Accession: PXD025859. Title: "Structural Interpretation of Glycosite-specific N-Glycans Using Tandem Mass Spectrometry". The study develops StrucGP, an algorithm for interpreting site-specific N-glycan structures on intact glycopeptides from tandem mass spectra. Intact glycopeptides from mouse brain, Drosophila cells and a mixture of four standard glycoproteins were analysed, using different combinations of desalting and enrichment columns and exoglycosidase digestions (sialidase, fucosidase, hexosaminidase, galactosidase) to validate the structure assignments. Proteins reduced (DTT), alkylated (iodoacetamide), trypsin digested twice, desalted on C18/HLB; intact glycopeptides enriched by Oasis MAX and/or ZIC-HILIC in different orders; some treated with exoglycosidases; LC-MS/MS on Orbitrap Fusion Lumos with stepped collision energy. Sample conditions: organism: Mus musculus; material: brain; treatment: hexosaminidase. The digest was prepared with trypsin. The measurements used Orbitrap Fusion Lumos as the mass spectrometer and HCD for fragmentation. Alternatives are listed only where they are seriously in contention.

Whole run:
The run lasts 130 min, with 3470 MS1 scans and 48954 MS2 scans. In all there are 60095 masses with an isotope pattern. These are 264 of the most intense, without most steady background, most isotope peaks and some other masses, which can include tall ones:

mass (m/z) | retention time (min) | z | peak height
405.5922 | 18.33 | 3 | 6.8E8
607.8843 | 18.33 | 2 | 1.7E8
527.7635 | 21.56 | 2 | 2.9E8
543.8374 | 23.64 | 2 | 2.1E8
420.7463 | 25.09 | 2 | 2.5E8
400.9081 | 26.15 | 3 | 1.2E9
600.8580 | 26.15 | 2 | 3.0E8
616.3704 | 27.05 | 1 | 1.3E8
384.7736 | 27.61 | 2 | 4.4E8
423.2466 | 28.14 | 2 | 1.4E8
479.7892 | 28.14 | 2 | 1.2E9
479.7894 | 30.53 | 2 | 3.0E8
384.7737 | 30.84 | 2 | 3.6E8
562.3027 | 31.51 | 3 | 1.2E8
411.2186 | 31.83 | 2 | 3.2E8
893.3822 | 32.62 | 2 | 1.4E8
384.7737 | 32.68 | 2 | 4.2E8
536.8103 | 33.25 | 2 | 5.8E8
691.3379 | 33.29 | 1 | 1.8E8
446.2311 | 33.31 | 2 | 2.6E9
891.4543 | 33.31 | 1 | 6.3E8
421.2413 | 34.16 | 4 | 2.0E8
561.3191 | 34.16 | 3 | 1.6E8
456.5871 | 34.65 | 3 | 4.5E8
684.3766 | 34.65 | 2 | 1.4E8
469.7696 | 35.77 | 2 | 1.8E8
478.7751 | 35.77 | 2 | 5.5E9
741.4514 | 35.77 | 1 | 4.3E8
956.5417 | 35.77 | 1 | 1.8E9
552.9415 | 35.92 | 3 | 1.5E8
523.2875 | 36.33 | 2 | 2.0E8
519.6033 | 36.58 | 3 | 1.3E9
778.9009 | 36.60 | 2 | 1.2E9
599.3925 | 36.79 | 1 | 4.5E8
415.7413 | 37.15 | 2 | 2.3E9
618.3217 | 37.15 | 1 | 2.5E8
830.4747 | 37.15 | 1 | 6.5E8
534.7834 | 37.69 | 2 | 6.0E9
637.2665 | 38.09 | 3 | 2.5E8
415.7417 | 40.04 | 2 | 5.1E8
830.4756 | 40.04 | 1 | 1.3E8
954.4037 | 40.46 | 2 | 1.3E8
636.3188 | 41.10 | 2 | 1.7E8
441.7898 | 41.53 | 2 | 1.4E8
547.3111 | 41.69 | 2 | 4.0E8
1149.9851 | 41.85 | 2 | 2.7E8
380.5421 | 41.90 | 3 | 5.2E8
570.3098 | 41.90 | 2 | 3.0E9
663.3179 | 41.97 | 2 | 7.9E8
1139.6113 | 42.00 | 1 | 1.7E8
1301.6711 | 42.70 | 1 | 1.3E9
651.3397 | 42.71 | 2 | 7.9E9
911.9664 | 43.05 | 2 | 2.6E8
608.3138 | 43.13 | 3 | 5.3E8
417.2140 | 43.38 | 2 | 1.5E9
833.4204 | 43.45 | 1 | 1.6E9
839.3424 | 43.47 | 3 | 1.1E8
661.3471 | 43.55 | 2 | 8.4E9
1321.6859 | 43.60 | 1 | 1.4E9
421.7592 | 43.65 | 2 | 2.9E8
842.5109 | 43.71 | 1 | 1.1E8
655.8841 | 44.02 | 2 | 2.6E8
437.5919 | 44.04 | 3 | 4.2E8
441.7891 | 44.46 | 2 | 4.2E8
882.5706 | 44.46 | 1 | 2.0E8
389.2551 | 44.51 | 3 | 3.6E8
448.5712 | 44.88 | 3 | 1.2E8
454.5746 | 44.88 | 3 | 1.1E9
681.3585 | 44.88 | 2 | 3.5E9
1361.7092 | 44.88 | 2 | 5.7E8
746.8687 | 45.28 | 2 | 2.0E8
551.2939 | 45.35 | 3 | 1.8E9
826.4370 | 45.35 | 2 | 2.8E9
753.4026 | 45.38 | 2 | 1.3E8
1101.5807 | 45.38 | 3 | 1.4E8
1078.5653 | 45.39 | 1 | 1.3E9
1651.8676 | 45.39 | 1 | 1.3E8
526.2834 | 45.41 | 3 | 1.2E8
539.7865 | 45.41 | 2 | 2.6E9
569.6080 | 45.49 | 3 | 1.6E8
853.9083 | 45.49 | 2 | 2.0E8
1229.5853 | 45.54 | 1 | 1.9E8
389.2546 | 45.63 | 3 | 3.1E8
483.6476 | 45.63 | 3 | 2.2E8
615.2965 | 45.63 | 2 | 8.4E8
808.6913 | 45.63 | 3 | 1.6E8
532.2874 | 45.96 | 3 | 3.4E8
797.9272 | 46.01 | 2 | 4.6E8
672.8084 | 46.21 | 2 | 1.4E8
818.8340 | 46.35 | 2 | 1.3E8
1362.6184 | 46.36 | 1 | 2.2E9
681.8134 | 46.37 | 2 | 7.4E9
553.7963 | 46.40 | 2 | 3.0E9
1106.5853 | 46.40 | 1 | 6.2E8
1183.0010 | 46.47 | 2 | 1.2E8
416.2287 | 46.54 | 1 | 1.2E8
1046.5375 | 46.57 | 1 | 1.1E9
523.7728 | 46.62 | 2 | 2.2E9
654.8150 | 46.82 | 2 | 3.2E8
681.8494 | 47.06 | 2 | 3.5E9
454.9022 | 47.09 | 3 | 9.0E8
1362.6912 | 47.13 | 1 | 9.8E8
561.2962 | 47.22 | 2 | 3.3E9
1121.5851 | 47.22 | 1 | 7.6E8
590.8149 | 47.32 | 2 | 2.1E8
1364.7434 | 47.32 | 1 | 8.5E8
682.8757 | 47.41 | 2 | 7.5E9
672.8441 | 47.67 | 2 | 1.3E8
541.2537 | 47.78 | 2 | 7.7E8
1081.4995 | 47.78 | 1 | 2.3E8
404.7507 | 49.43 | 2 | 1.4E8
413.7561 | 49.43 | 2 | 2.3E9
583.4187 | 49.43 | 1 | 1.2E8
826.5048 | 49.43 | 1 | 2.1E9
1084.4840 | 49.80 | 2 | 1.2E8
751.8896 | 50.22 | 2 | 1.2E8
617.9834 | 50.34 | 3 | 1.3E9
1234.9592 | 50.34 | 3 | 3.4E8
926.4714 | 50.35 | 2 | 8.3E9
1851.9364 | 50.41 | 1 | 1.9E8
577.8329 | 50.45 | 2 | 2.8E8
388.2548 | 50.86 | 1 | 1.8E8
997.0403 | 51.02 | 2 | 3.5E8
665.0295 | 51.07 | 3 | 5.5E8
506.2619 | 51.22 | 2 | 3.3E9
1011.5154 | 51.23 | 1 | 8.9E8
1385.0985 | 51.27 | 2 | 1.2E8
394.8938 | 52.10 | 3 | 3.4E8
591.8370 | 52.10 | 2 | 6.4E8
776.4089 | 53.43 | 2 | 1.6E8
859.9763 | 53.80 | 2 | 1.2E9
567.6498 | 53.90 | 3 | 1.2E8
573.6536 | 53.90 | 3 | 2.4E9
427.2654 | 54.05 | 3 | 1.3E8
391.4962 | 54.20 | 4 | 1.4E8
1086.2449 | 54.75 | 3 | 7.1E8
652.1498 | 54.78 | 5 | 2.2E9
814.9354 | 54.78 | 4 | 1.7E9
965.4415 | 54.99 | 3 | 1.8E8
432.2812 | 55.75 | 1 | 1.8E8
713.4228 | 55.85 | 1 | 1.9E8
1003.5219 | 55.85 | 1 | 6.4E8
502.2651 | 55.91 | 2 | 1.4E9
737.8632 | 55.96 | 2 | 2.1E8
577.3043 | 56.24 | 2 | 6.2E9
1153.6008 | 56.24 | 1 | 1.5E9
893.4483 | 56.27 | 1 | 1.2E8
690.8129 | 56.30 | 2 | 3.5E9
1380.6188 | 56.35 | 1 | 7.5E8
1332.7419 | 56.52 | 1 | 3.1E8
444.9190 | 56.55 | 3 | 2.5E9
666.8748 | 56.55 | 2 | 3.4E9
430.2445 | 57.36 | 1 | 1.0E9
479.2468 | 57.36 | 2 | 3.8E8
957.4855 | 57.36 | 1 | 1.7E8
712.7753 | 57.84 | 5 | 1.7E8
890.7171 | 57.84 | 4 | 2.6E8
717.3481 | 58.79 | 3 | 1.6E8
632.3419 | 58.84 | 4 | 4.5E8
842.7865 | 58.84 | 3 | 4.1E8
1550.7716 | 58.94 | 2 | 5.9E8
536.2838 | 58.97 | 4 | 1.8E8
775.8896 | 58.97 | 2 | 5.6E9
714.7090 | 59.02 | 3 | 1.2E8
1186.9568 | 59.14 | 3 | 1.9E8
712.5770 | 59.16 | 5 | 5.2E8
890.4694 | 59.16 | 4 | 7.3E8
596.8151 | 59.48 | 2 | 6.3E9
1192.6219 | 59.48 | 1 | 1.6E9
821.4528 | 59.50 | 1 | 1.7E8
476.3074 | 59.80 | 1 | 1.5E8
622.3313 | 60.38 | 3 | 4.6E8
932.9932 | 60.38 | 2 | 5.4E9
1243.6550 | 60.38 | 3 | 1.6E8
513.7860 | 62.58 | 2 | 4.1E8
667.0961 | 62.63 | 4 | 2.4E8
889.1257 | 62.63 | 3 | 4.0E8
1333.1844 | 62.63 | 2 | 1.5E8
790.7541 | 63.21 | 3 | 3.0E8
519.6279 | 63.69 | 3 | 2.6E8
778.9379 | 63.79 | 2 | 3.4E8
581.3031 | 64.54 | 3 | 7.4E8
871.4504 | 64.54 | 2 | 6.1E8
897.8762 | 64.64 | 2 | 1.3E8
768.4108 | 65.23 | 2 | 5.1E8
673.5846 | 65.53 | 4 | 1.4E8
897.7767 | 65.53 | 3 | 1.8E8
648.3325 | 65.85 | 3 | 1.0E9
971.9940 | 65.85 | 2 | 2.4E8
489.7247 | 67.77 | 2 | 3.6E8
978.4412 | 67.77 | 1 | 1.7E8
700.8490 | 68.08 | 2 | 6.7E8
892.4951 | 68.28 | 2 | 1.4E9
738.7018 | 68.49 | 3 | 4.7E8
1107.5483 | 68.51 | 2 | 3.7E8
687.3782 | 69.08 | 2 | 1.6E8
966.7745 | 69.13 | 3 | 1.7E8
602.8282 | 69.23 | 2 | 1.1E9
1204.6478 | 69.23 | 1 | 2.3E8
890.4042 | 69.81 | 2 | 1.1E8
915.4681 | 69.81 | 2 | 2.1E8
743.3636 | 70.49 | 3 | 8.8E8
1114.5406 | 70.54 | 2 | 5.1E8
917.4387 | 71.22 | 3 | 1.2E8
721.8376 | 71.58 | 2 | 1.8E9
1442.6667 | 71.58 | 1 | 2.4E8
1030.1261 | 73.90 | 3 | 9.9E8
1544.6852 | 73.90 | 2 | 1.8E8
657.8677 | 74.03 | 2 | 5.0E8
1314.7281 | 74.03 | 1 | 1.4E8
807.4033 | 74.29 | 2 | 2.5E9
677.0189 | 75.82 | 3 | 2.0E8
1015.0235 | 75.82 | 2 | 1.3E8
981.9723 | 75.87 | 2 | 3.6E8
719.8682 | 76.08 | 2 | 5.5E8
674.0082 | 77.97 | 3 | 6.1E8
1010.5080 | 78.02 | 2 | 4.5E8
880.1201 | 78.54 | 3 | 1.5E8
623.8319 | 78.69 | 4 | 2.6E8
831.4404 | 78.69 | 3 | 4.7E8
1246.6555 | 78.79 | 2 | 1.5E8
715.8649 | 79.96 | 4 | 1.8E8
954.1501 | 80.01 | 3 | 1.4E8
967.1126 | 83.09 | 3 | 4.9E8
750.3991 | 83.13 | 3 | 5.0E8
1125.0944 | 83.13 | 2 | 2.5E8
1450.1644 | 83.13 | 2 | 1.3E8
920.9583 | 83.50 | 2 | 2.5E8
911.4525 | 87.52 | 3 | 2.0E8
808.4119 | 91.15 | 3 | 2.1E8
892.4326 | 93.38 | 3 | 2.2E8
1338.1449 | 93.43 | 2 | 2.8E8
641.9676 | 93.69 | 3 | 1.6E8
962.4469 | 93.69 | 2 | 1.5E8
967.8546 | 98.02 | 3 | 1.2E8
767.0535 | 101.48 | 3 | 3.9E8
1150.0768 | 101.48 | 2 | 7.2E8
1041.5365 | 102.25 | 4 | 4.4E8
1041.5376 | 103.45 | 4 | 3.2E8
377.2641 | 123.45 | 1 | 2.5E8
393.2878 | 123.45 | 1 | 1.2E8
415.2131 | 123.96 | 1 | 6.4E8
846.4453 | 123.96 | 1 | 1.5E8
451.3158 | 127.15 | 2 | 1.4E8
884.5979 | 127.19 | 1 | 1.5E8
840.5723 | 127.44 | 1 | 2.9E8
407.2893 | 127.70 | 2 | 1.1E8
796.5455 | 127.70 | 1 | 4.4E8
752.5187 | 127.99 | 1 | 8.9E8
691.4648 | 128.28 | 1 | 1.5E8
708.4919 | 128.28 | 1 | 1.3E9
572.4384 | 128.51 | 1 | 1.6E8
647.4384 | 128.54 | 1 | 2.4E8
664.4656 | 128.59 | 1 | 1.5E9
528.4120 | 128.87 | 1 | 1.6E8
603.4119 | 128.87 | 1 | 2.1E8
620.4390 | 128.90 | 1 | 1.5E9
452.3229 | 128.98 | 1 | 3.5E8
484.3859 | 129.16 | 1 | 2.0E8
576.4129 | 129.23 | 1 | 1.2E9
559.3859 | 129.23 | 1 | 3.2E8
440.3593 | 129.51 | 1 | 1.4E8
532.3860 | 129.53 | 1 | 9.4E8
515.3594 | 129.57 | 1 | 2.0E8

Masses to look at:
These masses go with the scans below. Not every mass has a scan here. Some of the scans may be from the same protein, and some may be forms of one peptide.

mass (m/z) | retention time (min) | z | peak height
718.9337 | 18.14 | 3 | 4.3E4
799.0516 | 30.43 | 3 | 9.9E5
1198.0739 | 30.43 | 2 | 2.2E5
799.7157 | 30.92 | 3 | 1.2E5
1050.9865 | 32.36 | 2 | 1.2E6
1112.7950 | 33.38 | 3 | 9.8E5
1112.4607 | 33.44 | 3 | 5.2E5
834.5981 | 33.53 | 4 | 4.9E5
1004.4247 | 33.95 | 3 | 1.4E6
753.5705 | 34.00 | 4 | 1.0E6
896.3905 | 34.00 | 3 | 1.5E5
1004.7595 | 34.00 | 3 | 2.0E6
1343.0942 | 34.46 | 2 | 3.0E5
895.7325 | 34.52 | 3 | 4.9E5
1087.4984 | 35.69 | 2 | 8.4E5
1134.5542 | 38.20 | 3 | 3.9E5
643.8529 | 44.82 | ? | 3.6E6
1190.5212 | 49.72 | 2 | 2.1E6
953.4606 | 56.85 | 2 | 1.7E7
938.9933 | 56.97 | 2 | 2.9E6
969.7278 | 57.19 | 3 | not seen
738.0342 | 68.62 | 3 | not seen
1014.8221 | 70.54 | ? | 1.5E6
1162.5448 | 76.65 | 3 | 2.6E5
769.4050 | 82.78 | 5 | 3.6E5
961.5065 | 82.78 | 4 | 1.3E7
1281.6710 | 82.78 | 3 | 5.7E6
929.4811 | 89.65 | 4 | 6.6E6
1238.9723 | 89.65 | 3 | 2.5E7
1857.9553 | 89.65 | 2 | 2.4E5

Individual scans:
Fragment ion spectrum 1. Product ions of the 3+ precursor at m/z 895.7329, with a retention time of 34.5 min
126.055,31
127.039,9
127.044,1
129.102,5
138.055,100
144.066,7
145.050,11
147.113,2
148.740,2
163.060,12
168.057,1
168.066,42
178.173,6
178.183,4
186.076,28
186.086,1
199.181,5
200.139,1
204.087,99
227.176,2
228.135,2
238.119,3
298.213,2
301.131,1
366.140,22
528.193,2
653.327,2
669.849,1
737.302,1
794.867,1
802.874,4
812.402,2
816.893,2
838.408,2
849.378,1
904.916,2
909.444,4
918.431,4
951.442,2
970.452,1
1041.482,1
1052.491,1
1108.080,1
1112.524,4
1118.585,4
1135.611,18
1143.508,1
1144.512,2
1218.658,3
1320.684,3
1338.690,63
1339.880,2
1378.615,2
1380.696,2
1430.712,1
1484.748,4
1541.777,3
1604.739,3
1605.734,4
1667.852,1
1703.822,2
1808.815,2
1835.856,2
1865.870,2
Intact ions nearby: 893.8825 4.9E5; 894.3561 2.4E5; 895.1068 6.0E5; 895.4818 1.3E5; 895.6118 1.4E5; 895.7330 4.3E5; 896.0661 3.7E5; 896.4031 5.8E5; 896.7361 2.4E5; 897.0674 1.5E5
Annotated peaks:
138.06 HexNAc fragment oxonium
204.09 HexNAc oxonium
1338.69 Y1
168.07 HexNAc-2H2O oxonium
186.08 HexNAc-H2O oxonium
366.14 HexHexNAc oxonium
1135.61 Y0
144.07 HexNAc fragment oxonium
129.10 y1-H2O
199.18 a2
1484.75 Y1+Fuc
909.44 y9
1541.78 Y2
147.11 y1
653.33 y6
528.19 Hex2HexNAc oxonium
1865.87 Y4
227.18 b2
298.21 b3
1703.82 Y3
838.41 y8
669.85 Y1(2+)
186.09 internal AN
Possible identities:
* IIAANNSGTFK with an N-glycan of about 1550 Da, composition not settled: 0.90
From: Neural cell adhesion molecule L1-like protein (Chl1, P70232)

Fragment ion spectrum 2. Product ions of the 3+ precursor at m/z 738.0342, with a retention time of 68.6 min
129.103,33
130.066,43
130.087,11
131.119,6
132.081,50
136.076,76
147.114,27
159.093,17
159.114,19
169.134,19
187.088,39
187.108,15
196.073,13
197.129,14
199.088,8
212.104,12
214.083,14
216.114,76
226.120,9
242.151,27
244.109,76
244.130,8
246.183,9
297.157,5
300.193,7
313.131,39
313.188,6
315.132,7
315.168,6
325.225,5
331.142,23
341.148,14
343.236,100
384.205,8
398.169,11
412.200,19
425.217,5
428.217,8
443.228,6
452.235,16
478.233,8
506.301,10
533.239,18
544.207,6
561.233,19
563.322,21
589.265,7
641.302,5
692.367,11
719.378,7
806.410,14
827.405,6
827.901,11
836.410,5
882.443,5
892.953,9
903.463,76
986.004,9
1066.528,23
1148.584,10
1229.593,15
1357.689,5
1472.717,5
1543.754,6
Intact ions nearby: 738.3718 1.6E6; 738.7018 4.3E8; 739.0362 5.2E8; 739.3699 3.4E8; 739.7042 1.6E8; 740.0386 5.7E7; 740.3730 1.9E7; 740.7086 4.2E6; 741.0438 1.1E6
Annotated peaks:
129.10 y1-H2O
242.15 b2
147.11 y1
1066.53 y9
130.09 y1-NH3
827.90 y16-NH3(2+)
719.38 y6-NH3
827.41 b9
1543.75 y14
836.41 y16(2+)
Possible identities:
* QIPDSAGTGTAFLC[Carbamidomethyl]GVKTNM[Oxidation]K: 0.90
From: Alkaline phosphatase, germ cell type (Alpg, P24823)
Likely also present: GWSVLQADKYYPNEGYPVK (3+, m/z 738.70): b2 244.11, y2 246.18, b3 331.14, y3 343.24, y4 506.30, y5 563.32, y6 692.37, y7 806.41, y8 903.46, y10 1229.59, y11 1357.69

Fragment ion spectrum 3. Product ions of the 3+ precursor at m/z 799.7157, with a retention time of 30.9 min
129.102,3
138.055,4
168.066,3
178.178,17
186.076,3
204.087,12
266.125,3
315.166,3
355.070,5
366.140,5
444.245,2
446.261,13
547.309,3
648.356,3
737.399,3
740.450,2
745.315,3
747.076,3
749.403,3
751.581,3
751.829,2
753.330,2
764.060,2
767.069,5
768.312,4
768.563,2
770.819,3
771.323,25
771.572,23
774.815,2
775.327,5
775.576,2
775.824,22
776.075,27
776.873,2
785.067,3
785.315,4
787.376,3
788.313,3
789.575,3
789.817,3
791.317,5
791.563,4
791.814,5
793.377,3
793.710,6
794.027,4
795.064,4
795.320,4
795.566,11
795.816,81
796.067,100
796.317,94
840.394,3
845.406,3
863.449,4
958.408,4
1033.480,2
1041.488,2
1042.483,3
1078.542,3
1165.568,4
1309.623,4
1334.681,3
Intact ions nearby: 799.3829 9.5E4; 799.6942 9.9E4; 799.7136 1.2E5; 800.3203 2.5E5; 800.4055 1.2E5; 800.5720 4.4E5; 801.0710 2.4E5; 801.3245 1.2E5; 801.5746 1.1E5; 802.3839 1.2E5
Annotated peaks:
446.26 y4
793.71 precursor-NH3(3+)
863.45 y8
1165.57 y11
1309.62 y13
648.36 y6
1078.54 y10
547.31 y5
315.17 b3
793.38 precursor-H2O(3+)
129.10 y1-H2O
749.40 y7
1041.49 y20(2+)
Possible identities:
* SVQTNSVQNQ[Deamidated]GSSSQNTTTPTTK with an M+1 precursor: 0.50
* SVQ[Deamidated]TNSVQNQGSSSQNTTTPTTK with an M+1 precursor: 0.25
From: Inverted formin-2 (Inf2, Q0GNC1), if the peptide is right

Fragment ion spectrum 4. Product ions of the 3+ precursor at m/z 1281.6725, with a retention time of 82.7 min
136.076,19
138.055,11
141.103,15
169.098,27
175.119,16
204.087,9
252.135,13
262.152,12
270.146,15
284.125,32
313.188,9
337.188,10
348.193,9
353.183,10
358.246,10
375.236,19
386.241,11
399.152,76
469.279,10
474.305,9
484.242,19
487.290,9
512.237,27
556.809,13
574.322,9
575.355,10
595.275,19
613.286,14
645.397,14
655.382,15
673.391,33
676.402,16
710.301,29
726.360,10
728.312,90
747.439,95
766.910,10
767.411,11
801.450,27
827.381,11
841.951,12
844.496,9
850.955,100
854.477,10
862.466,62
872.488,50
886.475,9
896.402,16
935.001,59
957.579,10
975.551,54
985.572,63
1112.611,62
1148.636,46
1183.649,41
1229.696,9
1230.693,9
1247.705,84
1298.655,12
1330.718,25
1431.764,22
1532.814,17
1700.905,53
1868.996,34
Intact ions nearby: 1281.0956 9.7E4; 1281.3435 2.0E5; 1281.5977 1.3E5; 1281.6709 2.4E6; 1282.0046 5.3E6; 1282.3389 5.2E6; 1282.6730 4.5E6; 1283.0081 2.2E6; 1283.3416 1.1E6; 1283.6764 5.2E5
Annotated peaks:
850.96 y16(2+)
747.44 y7
1247.71 b12
399.15 internal PADD
985.57 b10
862.47 y8
1112.61 y10
935.00 y18(2+)
975.55 y9
1700.91 y16
872.49 b9
1148.64 b11
1183.65 y11
1869.00 y18
673.39 b7
284.13 internal PAD
512.24 internal PADDL
801.45 b8
169.10 b2-NH3
1330.72 y12
1431.76 y13
375.24 y3
136.08 Y immonium
1532.81 y14
676.40 y6
175.12 y1
655.38 b7-H2O
270.15 internal PAT
613.29 internal PADDLT
645.40 a7
556.81 y10(2+)
252.14 internal PAT-H2O
262.15 y2
841.95 y16-H2O(2+)
1298.66 y25(2+)
767.41 y14(2+) iso1
386.24 b4
766.91 y14(2+)
957.58 a10
358.25 a4
469.28 b5-H2O
575.36 y5
337.19 internal PAPA
854.48 b9-H2O
1230.69 b12-H2O iso1
574.32 b6
487.29 b5
313.19 internal QAI
1229.70 b12-H2O
348.19 internal AIY
474.31 y4
886.48 y17(2+)
844.50 a9
Possible identities:
* KGSITSVQAIYVPADDLTDPAPATTFAHLDATTVLSR: 0.99
From: ATP synthase F(1) complex catalytic subunit beta, mitochondrial (Atp5f1b, P56480)

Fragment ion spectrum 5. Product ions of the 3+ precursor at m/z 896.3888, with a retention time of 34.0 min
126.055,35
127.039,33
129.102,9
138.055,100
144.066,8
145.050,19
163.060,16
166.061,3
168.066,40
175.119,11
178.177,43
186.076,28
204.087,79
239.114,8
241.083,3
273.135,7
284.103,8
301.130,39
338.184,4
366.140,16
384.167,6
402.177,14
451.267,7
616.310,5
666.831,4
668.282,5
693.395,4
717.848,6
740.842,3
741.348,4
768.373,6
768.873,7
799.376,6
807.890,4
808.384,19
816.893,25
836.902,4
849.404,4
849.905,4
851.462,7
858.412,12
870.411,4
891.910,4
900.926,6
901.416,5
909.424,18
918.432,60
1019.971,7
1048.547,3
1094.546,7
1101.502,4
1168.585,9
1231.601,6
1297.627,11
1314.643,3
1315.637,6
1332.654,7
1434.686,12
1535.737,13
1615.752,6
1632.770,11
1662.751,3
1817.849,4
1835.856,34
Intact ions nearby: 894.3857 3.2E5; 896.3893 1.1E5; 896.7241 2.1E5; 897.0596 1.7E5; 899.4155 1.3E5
Annotated peaks:
138.06 HexNAc fragment oxonium
204.09 HexNAc oxonium
918.43 Y1(2+)
168.07 HexNAc-2H2O oxonium
301.13 b2
1835.86 Y1
186.08 HexNAc-H2O oxonium
816.89 Y0(2+)
366.14 HexHexNAc oxonium
402.18 b3
175.12 y1
1632.77 Y0
239.11 internal HT
144.07 HexNAc fragment oxonium
1094.55 y9
1332.65 y11
451.27 y3
273.14 a2
851.46 y7
1019.97 Y2(2+)
1231.60 y10
384.17 b3-H2O
1315.64 y11-NH3
616.31 y10(2+)
668.28 b5
693.40 y5
666.83 y11(2+)
338.18 y2
1314.64 y11-H2O
Possible identities:
* YHTHEN[Glycan:HexNAc2Hex4]GTLEIYR: 0.90
From: Neural cell adhesion molecule L1-like protein (Chl1, P70232)

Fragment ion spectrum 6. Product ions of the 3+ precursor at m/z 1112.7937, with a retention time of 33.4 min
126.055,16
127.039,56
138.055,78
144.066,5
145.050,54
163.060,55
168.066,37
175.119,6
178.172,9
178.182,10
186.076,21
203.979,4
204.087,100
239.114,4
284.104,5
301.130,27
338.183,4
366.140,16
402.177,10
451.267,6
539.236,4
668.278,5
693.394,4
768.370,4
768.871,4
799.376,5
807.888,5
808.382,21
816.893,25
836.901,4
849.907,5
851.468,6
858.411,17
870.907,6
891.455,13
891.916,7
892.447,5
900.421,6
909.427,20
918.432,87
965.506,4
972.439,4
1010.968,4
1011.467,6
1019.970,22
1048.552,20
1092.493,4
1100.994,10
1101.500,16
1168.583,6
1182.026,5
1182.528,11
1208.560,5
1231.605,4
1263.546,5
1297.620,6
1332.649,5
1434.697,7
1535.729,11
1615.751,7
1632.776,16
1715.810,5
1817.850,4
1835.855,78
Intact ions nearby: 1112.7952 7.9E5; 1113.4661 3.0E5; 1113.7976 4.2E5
Annotated peaks:
204.09 HexNAc oxonium
918.43 Y1(2+)
1835.86 Y1
138.06 HexNAc fragment oxonium
168.07 HexNAc-2H2O oxonium
301.13 b2
816.89 Y0(2+)
1019.97 Y2(2+)
186.08 HexNAc-H2O oxonium
366.14 HexHexNAc oxonium
1632.78 Y0
1101.50 Y3(2+) iso1
1182.53 b10
1100.99 Y3(2+)
402.18 b3
175.12 y1
451.27 y3
851.47 y7
1182.03 Y4(2+)
144.07 HexNAc fragment oxonium
1332.65 y11
668.28 b5
338.18 y2
693.39 y5
239.11 internal HT
539.24 b4
1231.61 y10
965.51 y8
Possible identities:
* YHTHEN[Glycan:HexNAc2Hex8]GTLEIYR with an M+1 precursor: 0.90
From: Neural cell adhesion molecule L1-like protein (Chl1, P70232)

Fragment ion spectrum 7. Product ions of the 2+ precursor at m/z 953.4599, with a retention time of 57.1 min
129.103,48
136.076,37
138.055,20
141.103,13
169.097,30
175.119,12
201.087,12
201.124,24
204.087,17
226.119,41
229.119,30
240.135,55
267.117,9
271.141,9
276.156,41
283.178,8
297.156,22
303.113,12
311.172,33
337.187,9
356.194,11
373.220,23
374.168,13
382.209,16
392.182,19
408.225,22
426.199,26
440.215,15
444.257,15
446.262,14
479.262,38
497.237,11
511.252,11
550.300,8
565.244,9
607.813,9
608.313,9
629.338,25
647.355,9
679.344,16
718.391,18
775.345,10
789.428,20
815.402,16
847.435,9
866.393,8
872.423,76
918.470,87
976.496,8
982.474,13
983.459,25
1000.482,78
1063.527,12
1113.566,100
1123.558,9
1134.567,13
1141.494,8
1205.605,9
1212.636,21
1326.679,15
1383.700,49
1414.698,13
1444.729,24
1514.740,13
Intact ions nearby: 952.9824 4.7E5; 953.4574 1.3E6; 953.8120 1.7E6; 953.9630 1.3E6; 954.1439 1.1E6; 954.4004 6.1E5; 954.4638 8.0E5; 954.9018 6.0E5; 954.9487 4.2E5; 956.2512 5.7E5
Annotated peaks:
1113.57 y11
1000.48 y10
872.42 y9
1383.70 y14
136.08 Y immonium
229.12 b2
983.46 y10-NH3
629.34 y6
201.12 a2
373.22 y3
297.16 internal QAP
1212.64 y12
392.18 b3
815.40 y8
444.26 y4
1326.68 y13
1514.74 y15
982.47 y10-H2O
374.17 b3-H2O
303.11 internal MGN
175.12 y1
356.19 y3-NH3
775.35 b7-H2O
271.14 internal GNV
Possible identities:
* EVYMGNVIQGGEGQAPTR: 0.99
From: Acetyl-CoA acetyltransferase, mitochondrial (Acat1, Q8QZT1)
Likely also present: APAPAAPAAAEPQAEAPAAAASSEQSVAVKE (3+, m/z 953.48): b2 169.10, b3 240.14, y2 276.16, b4 337.19, b5 408.23, y4 446.26, b6 479.26, b8 647.36, b9 718.39, b10 789.43, b11 918.47, y9 976.50, y10 1063.53, y11 1134.57, y12 1205.61, b16 1414.70, y15 1444.73

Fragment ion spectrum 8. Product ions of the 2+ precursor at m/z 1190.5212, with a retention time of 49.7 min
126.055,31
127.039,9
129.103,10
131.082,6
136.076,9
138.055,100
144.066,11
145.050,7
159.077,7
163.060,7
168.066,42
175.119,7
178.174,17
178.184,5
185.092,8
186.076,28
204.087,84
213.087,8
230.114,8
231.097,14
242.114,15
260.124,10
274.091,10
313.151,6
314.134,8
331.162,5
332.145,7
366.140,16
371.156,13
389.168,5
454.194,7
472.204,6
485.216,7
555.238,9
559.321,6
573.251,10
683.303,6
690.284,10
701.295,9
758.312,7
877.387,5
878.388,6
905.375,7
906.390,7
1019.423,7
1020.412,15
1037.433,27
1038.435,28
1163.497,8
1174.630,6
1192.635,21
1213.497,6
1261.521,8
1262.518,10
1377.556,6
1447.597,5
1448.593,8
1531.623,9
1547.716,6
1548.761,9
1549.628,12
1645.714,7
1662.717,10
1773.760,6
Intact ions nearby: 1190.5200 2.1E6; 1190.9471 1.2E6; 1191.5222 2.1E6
Annotated peaks:
1038.44 y9 iso1
1037.43 y9
242.11 b3-H2O
1020.41 y9-NH3
371.16 b4-H2O
573.25 b6-H2O
690.28 y6
260.12 b3
1262.52 y11 iso1
1531.62 y14-NH3
136.08 Y immonium
1261.52 y11
1448.59 y13 iso1
159.08 b2
1019.42 y9-H2O
131.08 a2
472.20 b5-H2O
1447.60 y13
389.17 b4
Possible identities:
* SATETTQLTADSHPSYHTDGFN: 0.90
From: DnaJ homolog subfamily C member 5 (Dnajc5, P60904)

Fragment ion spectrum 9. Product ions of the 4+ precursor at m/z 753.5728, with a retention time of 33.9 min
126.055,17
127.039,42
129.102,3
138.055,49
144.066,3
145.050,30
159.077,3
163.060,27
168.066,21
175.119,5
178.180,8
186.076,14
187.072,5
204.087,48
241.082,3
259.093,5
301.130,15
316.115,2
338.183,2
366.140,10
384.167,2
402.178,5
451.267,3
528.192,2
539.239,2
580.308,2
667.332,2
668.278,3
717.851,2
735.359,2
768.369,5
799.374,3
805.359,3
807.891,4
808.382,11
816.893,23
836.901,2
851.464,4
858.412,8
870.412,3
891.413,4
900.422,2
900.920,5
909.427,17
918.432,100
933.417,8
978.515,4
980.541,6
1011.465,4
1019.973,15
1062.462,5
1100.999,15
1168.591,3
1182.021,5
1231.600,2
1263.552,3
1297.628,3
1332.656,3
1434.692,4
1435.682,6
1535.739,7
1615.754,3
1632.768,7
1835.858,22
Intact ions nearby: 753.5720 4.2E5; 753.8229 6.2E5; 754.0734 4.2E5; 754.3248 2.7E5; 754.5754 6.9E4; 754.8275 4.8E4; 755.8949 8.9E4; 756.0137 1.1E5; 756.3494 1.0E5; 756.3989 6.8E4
Annotated peaks:
918.43 Y1(2+)
138.06 HexNAc fragment oxonium
204.09 HexNAc oxonium
816.89 Y0(2+)
1835.86 Y1
168.07 HexNAc-2H2O oxonium
301.13 b2
1101.00 Y3(2+)
1019.97 Y2(2+)
186.08 HexNAc-H2O oxonium
366.14 HexHexNAc oxonium
1632.77 Y0
402.18 b3
1182.02 Y4(2+)
175.12 y1
851.46 y7
144.07 HexNAc fragment oxonium
159.08 internal GT
451.27 y3
1332.66 y11
668.28 b5
1231.60 y10
528.19 Hex2HexNAc oxonium
338.18 y2
580.31 y4
384.17 b3-H2O
539.24 b4
735.36 y12(2+)
Possible identities:
* YHTHEN[Glycan:HexNAc2Hex6]GTLEIYR: 0.90
From: Neural cell adhesion molecule L1-like protein (Chl1, P70232)

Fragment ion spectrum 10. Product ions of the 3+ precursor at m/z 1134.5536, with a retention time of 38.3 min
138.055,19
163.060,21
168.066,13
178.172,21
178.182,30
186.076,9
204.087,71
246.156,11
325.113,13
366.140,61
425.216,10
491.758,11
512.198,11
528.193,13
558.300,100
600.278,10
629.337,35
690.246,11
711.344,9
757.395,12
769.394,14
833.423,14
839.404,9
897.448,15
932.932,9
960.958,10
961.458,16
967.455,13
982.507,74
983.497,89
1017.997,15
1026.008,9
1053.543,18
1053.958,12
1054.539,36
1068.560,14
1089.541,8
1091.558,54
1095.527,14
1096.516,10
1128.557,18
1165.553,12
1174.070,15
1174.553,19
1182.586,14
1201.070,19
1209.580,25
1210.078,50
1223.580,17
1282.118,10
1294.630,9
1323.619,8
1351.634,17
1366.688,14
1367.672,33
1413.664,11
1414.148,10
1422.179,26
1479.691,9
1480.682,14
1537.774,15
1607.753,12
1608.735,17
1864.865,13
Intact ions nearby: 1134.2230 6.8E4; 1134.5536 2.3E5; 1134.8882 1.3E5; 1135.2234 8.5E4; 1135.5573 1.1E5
Annotated peaks:
982.51 b9
1128.56 precursor-H2O(3+)
1351.63 y13-NH3
961.46 y19(2+)
1537.77 b15
1095.53 y10
1366.69 b13-NH3
1864.87 y18
932.93 y18(2+)
Possible identities:
* QDLQSSPLLNSSIPGPSPNTSVSEM[Oxidation]KSASGQNK: 0.60
From: LEK1 (Cenpf, Q155P7), if the peptide is right

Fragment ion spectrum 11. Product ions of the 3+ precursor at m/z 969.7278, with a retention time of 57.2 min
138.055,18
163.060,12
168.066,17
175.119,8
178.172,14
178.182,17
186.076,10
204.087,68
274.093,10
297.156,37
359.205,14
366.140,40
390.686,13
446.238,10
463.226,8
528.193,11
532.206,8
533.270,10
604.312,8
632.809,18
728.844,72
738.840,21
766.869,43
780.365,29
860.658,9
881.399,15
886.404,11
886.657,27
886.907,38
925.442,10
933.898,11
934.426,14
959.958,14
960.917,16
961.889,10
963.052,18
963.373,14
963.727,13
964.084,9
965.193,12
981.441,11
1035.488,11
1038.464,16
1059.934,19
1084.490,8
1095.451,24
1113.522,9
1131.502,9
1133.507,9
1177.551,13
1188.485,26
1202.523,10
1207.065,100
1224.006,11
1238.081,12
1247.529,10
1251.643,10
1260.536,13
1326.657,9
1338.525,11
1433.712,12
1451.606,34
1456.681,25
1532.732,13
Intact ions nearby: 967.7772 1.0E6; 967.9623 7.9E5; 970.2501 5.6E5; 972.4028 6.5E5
Annotated peaks:
1188.49 y23(2+)
1095.45 y21(2+)
1059.93 y20(2+)
963.73 precursor-H2O(3+)
1224.01 y24(2+)
532.21 b5
175.12 y1
Possible identities:
* EMEAAGEAGADGGASPDSEHC[Carbamidomethyl]GPELC[Carbamidomethyl]FR: 0.60
From: Testis-specific Y-encoded-like protein 4 (Tspyl4, Q8VD63), if the peptide is right

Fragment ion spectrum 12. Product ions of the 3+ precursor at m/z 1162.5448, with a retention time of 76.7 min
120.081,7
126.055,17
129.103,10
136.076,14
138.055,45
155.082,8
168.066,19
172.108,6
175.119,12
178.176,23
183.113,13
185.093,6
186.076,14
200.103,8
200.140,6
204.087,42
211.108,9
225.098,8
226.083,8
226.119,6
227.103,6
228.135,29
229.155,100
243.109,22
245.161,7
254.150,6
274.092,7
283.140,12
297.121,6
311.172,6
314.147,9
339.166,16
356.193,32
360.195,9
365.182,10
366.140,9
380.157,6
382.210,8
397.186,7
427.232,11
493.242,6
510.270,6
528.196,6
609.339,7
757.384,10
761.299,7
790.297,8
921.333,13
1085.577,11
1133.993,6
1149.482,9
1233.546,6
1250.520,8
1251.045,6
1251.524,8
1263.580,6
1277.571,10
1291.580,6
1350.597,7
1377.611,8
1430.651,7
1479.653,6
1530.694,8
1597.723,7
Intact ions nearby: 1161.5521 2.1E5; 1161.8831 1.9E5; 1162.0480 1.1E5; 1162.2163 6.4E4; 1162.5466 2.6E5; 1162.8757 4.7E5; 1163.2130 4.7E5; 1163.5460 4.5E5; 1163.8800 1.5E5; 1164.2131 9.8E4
Annotated peaks:
229.16 y2
356.19 b3
228.14 b2
339.17 b3-NH3
136.08 Y immonium
427.23 b4
1085.58 b10
211.11 b2-NH3
1149.48 y10
314.15 internal NQA
360.20 y3
120.08 F immonium
609.34 b6-H2O
510.27 b5-H2O
200.14 a2
Possible identities:
* LNQATVTSNRPGLFYGQC[Carbamidomethyl]SEIC[Carbamidomethyl]GSNHSFMPI: 0.90
From: Cytochrome c oxidase subunit 2 (Mtco2, P00405)

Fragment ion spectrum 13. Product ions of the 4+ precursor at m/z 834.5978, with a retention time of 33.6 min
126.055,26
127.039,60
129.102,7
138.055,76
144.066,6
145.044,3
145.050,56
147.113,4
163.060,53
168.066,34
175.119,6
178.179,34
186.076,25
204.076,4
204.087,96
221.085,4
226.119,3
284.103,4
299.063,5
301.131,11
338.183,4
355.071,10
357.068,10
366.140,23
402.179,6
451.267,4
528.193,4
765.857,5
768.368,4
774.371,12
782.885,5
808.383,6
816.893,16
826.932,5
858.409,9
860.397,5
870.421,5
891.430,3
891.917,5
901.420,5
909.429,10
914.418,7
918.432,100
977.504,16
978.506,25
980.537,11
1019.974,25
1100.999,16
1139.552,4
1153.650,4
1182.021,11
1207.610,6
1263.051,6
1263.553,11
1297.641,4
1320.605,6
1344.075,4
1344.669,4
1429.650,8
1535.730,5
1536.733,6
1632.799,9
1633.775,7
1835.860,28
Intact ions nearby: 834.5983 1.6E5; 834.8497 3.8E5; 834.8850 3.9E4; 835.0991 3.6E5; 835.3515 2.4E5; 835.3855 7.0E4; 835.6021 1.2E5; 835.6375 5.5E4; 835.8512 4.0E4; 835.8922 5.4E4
Annotated peaks:
918.43 Y1(2+)
204.09 HexNAc oxonium
138.06 HexNAc fragment oxonium
168.07 HexNAc-2H2O oxonium
1835.86 Y1
186.08 HexNAc-H2O oxonium
1019.97 Y2(2+)
366.14 HexHexNAc oxonium
1101.00 Y3(2+)
816.89 Y0(2+)
301.13 b2
1182.02 Y4(2+)
1263.55 Y5(2+) iso1
144.07 HexNAc fragment oxonium
1263.05 Y5(2+)
175.12 y1
402.18 b3
528.19 Hex2HexNAc oxonium
451.27 y3
338.18 y2
Possible identities:
* YHTHEN[Glycan:HexNAc2Hex8]GTLEIYR: 0.90
From: Neural cell adhesion molecule L1-like protein (Chl1, P70232)

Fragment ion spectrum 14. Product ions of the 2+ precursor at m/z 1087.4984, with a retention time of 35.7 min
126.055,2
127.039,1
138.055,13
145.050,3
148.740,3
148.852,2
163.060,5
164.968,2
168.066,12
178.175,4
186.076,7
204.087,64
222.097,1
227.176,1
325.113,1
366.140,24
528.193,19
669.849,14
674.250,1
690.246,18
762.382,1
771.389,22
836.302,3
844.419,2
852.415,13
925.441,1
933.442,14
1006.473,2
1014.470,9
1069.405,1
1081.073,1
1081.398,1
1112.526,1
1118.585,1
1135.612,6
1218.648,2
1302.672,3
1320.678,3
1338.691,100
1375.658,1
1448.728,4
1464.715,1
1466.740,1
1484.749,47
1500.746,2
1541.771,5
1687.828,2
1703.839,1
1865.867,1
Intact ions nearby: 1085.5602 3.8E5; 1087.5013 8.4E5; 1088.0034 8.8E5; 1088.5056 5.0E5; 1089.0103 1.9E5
Annotated peaks: nothing assigned
Possible identities: none found

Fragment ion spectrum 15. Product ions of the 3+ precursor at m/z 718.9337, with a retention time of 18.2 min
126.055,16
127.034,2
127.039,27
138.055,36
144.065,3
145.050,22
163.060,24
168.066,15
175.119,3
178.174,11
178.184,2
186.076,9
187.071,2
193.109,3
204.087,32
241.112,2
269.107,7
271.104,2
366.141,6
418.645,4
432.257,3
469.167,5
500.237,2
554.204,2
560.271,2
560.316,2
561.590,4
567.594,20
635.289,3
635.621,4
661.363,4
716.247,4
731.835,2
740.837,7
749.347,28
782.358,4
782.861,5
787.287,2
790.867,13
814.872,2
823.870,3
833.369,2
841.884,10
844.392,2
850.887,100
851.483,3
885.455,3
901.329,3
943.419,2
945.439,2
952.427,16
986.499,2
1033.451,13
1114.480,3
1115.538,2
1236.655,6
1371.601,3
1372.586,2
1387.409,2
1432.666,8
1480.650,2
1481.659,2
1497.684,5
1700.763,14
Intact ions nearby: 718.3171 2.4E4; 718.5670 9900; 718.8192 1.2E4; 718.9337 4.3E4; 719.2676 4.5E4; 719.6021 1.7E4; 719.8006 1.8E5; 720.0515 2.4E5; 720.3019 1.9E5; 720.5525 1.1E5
Annotated peaks:
469.17 b4
418.65 b7(2+)
716.25 y6
901.33 y8
271.10 y2
787.29 y7
554.20 b10-H2O(2+)
Possible identities:
* DSHEDHDTSTENADESNHD: 0.90
From: Ran-specific GTPase-activating protein (Ranbp1, P34022)

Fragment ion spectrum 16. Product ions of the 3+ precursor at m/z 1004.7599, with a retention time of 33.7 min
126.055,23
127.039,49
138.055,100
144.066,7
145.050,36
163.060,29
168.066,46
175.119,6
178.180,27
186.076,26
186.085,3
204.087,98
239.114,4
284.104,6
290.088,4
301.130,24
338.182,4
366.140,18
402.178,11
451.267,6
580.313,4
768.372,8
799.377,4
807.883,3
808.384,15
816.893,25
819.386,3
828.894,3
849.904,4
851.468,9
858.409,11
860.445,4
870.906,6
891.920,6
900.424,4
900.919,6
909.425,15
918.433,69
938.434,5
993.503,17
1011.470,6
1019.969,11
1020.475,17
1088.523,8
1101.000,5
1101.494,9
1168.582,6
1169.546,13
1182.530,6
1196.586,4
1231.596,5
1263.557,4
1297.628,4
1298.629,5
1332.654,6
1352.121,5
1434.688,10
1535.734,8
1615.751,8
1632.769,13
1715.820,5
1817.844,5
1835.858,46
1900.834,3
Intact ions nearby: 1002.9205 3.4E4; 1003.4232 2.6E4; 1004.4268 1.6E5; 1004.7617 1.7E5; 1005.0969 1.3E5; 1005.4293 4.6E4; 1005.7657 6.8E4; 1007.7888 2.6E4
Annotated peaks:
138.06 HexNAc fragment oxonium
204.09 HexNAc oxonium
918.43 Y1(2+)
168.07 HexNAc-2H2O oxonium
1835.86 Y1
186.08 HexNAc-H2O oxonium
816.89 Y0(2+)
301.13 b2
366.14 HexHexNAc oxonium
1020.48 Y2(2+) iso1
1632.77 Y0
1019.97 Y2(2+)
402.18 b3
851.47 y7
1101.49 Y3(2+) iso1
144.07 HexNAc fragment oxonium
175.12 y1
451.27 y3
1332.65 y11
1101.00 Y3(2+)
338.18 y2
580.31 y4
239.11 internal HT
Possible identities:
* YHTHEN[Glycan:HexNAc2Hex6]GTLEIYR with an M+1 precursor: 0.90
From: Neural cell adhesion molecule L1-like protein (Chl1, P70232)

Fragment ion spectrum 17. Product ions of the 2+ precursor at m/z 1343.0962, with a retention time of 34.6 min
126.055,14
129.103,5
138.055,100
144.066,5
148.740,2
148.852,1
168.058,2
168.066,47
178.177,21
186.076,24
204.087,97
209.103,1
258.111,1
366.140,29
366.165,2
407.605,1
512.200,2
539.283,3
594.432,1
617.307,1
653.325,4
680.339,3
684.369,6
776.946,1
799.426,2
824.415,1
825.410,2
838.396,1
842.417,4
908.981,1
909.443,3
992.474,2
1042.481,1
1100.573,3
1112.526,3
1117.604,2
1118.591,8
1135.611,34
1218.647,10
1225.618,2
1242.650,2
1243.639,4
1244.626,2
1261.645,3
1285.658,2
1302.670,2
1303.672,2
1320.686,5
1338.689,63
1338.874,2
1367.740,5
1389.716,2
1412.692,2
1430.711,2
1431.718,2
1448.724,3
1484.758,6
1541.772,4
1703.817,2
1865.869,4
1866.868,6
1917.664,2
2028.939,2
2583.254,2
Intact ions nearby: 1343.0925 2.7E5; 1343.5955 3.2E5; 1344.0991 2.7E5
Annotated peaks:
138.06 HexNAc fragment oxonium
204.09 HexNAc oxonium
1338.69 Y1
168.07 HexNAc-2H2O oxonium
1135.61 Y0
366.14 HexHexNAc oxonium
186.08 HexNAc-H2O oxonium
1484.76 Y1+Fuc
684.37 b7
1866.87 Y4 iso1
129.10 y1-H2O
144.07 HexNAc fragment oxonium
653.33 y6
1865.87 Y4
1541.77 Y2
539.28 y5
909.44 y9
1703.82 Y3
825.41 b9-NH3
512.20 HexHexNAcFuc oxonium
Possible identities:
* IIAANNSGTFK with an N-glycan of about 1550 Da, composition not settled: 0.90
From: Neural cell adhesion molecule L1-like protein (Chl1, P70232)

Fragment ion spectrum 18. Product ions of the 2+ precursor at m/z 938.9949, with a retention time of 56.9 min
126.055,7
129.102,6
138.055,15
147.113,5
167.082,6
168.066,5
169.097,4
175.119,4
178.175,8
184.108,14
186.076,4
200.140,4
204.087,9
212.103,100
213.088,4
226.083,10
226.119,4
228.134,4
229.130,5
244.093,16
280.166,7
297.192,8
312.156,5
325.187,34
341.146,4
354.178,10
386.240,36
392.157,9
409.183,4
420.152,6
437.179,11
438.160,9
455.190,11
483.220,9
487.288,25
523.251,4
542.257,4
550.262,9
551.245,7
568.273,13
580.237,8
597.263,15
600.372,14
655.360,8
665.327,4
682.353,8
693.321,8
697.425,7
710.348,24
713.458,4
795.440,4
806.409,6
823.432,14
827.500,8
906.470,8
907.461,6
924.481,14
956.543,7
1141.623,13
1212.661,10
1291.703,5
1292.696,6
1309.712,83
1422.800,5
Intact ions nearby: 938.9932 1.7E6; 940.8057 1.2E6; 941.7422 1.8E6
Annotated peaks:
325.19 b3
827.50 y7
297.19 a3
129.10 y1-H2O
147.11 y1
228.13 b2
200.14 a2
Possible identities:
* NIPSRSFSC[Carbamidomethyl]KDLQPVK with an M+1 precursor: 0.35
From: Prolyl endopeptidase-like (PREPL, Q4J6C6, Homo sapiens), if the peptide is right

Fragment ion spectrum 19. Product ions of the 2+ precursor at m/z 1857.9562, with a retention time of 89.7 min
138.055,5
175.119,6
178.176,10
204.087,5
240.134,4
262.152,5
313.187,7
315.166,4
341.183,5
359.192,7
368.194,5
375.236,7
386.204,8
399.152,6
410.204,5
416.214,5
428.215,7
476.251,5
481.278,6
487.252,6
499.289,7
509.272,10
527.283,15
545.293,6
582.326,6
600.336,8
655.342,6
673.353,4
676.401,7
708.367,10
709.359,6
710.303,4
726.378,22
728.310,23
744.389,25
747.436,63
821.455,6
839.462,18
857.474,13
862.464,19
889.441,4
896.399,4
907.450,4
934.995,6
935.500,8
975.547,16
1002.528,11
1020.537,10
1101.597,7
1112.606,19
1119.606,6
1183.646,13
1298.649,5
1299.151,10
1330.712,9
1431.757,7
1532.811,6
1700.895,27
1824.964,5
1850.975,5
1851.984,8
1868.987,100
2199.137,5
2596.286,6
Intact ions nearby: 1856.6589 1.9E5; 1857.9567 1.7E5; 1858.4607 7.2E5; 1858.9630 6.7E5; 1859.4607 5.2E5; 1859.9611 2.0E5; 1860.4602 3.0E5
Against scan 4, the neutral mass is about 128.10 Da lighter. The peaks in common include scan 4's y11, y12, y13, y14, y16, y18, y18(2+) and y25(2+). Shifted by that mass: that scan's b5 to 359.19 (b4 here), b7 to 545.29 (b6 here), b8 to 673.35 (b7 here), b9 to 744.39 (b8 here), b10 to 857.47 (b9 here).
Annotated peaks:
1868.99 y18
747.44 y7
1700.90 y16
744.39 b8
726.38 b8-H2O
1112.61 y10
862.46 y8
839.46 b9-H2O
975.55 y9
527.28 b6-H2O
857.47 b9
1183.65 y11
1002.53 b10-H2O
1020.54 b10
1299.15 y25(2+) iso1
1330.71 y12
1851.98 y18-H2O iso1
935.50 y18(2+) iso1
386.20 internal SVQA
375.24 y3
1431.76 y13
1101.60 b11-H2O
428.22 b5-H2O
676.40 y6
313.19 internal QAI
359.19 b4
1532.81 y14
399.15 internal PADD
2596.29 y25
935.00 y18(2+)
655.34 b7-H2O
175.12 y1
1119.61 b11
545.29 b6
1850.98 y18-H2O
1298.65 y25(2+)
262.15 y2
476.25 internal QAIY
341.18 b4-H2O
416.21 internal TSVQ
240.13 b3-H2O
315.17 internal SVQ
673.35 b7
Possible identities:
* GSITSVQAIYVPADDLTDPAPATTFAHLDATTVLSR: 0.99
From: ATP synthase F(1) complex catalytic subunit beta, mitochondrial (Atp5f1b, P56480)

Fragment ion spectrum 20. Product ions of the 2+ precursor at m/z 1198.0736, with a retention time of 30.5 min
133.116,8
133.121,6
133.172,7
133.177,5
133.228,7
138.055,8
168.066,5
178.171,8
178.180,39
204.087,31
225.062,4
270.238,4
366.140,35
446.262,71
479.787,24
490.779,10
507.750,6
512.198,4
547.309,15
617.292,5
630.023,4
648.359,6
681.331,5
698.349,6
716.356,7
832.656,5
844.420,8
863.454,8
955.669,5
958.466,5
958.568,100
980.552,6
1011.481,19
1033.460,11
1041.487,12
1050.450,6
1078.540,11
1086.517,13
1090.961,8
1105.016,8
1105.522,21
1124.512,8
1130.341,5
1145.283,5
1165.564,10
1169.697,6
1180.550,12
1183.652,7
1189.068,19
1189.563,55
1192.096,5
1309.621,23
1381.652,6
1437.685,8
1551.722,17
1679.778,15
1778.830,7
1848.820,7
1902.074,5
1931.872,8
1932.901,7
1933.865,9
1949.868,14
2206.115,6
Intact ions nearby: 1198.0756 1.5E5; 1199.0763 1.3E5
Annotated peaks:
446.26 y4
1189.56 precursor-NH3(2+)
1309.62 y13
1189.07 precursor-H2O(2+)
1551.72 y15
1679.78 y16
547.31 y5
1949.87 b19
1086.52 b10
1078.54 y10
1165.56 y11
844.42 b8
1437.69 y14
1931.87 b19-H2O
863.45 y8
1105.02 y21(2+)
1778.83 y17
716.36 b7
1848.82 b18
698.35 b7-H2O
648.36 y6
958.47 b9
617.29 b6
Possible identities:
* SVQTNSVQNQGSSSQNTTTPTTK: 0.99
From: Inverted formin-2 (Inf2, Q0GNC1)

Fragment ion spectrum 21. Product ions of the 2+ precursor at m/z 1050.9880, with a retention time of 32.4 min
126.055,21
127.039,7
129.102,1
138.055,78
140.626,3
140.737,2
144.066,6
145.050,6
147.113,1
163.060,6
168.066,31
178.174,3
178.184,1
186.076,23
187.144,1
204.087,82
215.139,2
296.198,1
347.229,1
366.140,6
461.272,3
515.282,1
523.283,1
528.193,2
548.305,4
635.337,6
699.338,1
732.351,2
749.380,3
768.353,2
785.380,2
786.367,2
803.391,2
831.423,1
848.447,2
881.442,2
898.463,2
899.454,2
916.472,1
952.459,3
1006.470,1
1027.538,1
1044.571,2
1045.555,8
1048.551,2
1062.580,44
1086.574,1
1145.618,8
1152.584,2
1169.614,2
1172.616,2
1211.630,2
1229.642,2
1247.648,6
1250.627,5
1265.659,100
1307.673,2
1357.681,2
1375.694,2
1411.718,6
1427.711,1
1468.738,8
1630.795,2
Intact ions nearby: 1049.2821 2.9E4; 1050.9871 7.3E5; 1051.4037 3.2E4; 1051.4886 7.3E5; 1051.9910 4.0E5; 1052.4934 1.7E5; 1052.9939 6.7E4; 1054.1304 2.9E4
Annotated peaks:
1265.66 Y1
204.09 HexNAc oxonium
138.06 HexNAc fragment oxonium
1062.58 Y0
168.07 HexNAc-2H2O oxonium
186.08 HexNAc-H2O oxonium
1468.74 Y2
366.14 HexHexNAc oxonium
144.07 HexNAc fragment oxonium
1411.72 Y1+Fuc
635.34 y6
548.31 y5
749.38 y7
461.27 y4
848.45 y8
898.46 b9-H2O
803.39 b8
899.45 b9-NH3
528.19 Hex2HexNAc oxonium
732.35 y7-NH3
215.14 b2
785.38 b8-H2O
1630.80 Y3
786.37 b8-NH3
187.14 a2
129.10 y1-H2O
916.47 b9
296.20 b3-H2O
515.28 b5
831.42 y8-NH3
147.11 y1
347.23 y3
699.34 b7-NH3
Possible identities:
* LTVN[Glycan:HexNAc2Hex3Fuc1]SSNSIK: 0.90
From: Neural cell adhesion molecule L1-like protein (Chl1, P70232)

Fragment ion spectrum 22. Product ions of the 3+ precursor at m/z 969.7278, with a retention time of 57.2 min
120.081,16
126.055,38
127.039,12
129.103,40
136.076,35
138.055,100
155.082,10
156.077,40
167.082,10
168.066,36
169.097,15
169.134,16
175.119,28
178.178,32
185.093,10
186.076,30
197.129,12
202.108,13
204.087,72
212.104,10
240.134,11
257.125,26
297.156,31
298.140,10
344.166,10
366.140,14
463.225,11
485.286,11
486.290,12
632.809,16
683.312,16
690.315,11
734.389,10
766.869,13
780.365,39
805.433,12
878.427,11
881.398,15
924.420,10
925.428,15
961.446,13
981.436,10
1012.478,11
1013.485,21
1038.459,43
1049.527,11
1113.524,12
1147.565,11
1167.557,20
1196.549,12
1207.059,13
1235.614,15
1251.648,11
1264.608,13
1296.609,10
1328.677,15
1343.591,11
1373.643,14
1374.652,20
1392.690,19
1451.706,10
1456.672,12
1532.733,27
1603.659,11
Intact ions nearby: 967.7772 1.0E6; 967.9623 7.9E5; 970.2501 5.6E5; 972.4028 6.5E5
Annotated peaks:
1038.46 y8
175.12 y1
120.08 F immonium
1603.66 y13
878.43 y7
Possible identities:
* EMEAAGEAGADGGASPDSEHC[Carbamidomethyl]GPELC[Carbamidomethyl]FR: 0.60
From: Testis-specific Y-encoded-like protein 4 (Tspyl4, Q8VD63), if the peptide is right

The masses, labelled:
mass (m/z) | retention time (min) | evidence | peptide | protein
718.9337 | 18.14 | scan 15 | DSHEDHDTSTENADESNHD | Ranbp1
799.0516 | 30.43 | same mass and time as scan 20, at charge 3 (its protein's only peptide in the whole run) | SVQTNSVQNQGSSSQNTTTPTTK | Inf2 (rests on one peptide)
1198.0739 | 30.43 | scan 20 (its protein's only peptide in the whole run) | SVQTNSVQNQGSSSQNTTTPTTK | Inf2 (rests on one peptide)
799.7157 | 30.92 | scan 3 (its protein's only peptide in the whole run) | SVQTNSVQNQ[Deamidated]GSSSQNTTTPTTK with an M+1 precursor (uncertain) | Inf2, if the peptide is right (rests on one peptide)
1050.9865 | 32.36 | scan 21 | LTVN[Glycan:HexNAc2Hex3Fuc1]SSNSIK | Chl1
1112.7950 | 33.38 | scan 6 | YHTHEN[Glycan:HexNAc2Hex8]GTLEIYR with an M+1 precursor | Chl1
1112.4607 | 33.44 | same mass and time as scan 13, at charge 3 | YHTHEN[Glycan:HexNAc2Hex8]GTLEIYR | Chl1
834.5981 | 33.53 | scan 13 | YHTHEN[Glycan:HexNAc2Hex8]GTLEIYR | Chl1
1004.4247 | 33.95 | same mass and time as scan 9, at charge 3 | YHTHEN[Glycan:HexNAc2Hex6]GTLEIYR | Chl1
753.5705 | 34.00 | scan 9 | YHTHEN[Glycan:HexNAc2Hex6]GTLEIYR | Chl1
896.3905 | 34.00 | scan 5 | YHTHEN[Glycan:HexNAc2Hex4]GTLEIYR | Chl1
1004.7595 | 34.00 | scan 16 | YHTHEN[Glycan:HexNAc2Hex6]GTLEIYR with an M+1 precursor | Chl1
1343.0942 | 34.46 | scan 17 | IIAANNSGTFK carrying about 1550 Da of N-glycan of unsettled composition | Chl1
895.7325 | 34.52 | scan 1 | IIAANNSGTFK with an N-glycan of about 1550 Da, composition not settled | Chl1
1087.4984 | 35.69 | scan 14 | unknown | -
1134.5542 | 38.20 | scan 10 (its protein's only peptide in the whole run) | QDLQSSPLLNSSIPGPSPNTSVSEM[Oxidation]KSASGQNK (uncertain) | Cenpf, if the peptide is right (rests on one peptide)
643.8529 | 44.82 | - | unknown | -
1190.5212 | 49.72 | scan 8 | SATETTQLTADSHPSYHTDGFN | Dnajc5
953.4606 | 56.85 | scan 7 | EVYMGNVIQGGEGQAPTR | Acat1
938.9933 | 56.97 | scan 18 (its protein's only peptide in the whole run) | NIPSRSFSC[Carbamidomethyl]KDLQPVK with an M+1 precursor (only a guess) | PREPL, if the peptide is right (rests on one peptide)
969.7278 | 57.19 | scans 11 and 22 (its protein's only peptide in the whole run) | EMEAAGEAGADGGASPDSEHC[Carbamidomethyl]GPELC[Carbamidomethyl]FR (uncertain) | Tspyl4, if the peptide is right (rests on one peptide)
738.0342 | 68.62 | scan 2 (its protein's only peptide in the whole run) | QIPDSAGTGTAFLC[Carbamidomethyl]GVKTNM[Oxidation]K | Alpg (rests on one peptide)
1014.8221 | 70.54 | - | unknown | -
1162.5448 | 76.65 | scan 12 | LNQATVTSNRPGLFYGQC[Carbamidomethyl]SEIC[Carbamidomethyl]GSNHSFMPI | Mtco2
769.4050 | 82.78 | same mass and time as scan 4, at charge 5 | KGSITSVQAIYVPADDLTDPAPATTFAHLDATTVLSR | Atp5f1b
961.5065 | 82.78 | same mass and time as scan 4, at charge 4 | KGSITSVQAIYVPADDLTDPAPATTFAHLDATTVLSR | Atp5f1b
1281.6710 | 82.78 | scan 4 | KGSITSVQAIYVPADDLTDPAPATTFAHLDATTVLSR | Atp5f1b
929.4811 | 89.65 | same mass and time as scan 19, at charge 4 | GSITSVQAIYVPADDLTDPAPATTFAHLDATTVLSR | Atp5f1b
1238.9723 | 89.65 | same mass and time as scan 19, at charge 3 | GSITSVQAIYVPADDLTDPAPATTFAHLDATTVLSR | Atp5f1b
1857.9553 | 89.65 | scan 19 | GSITSVQAIYVPADDLTDPAPATTFAHLDATTVLSR | Atp5f1b

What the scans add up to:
- Scans 1, 5, 6, 9, 13, 16, 17 and 21: 3 peptides of Neural cell adhesion molecule L1-like protein (Chl1, P70232). These scans cover residues 83-93, 222-231 and 471-483 of its 1209 residues.
- Scans 4 and 19: 2 peptides of ATP synthase F(1) complex catalytic subunit beta, mitochondrial (Atp5f1b, P56480). These scans cover residues 351-387 of its 529 residues.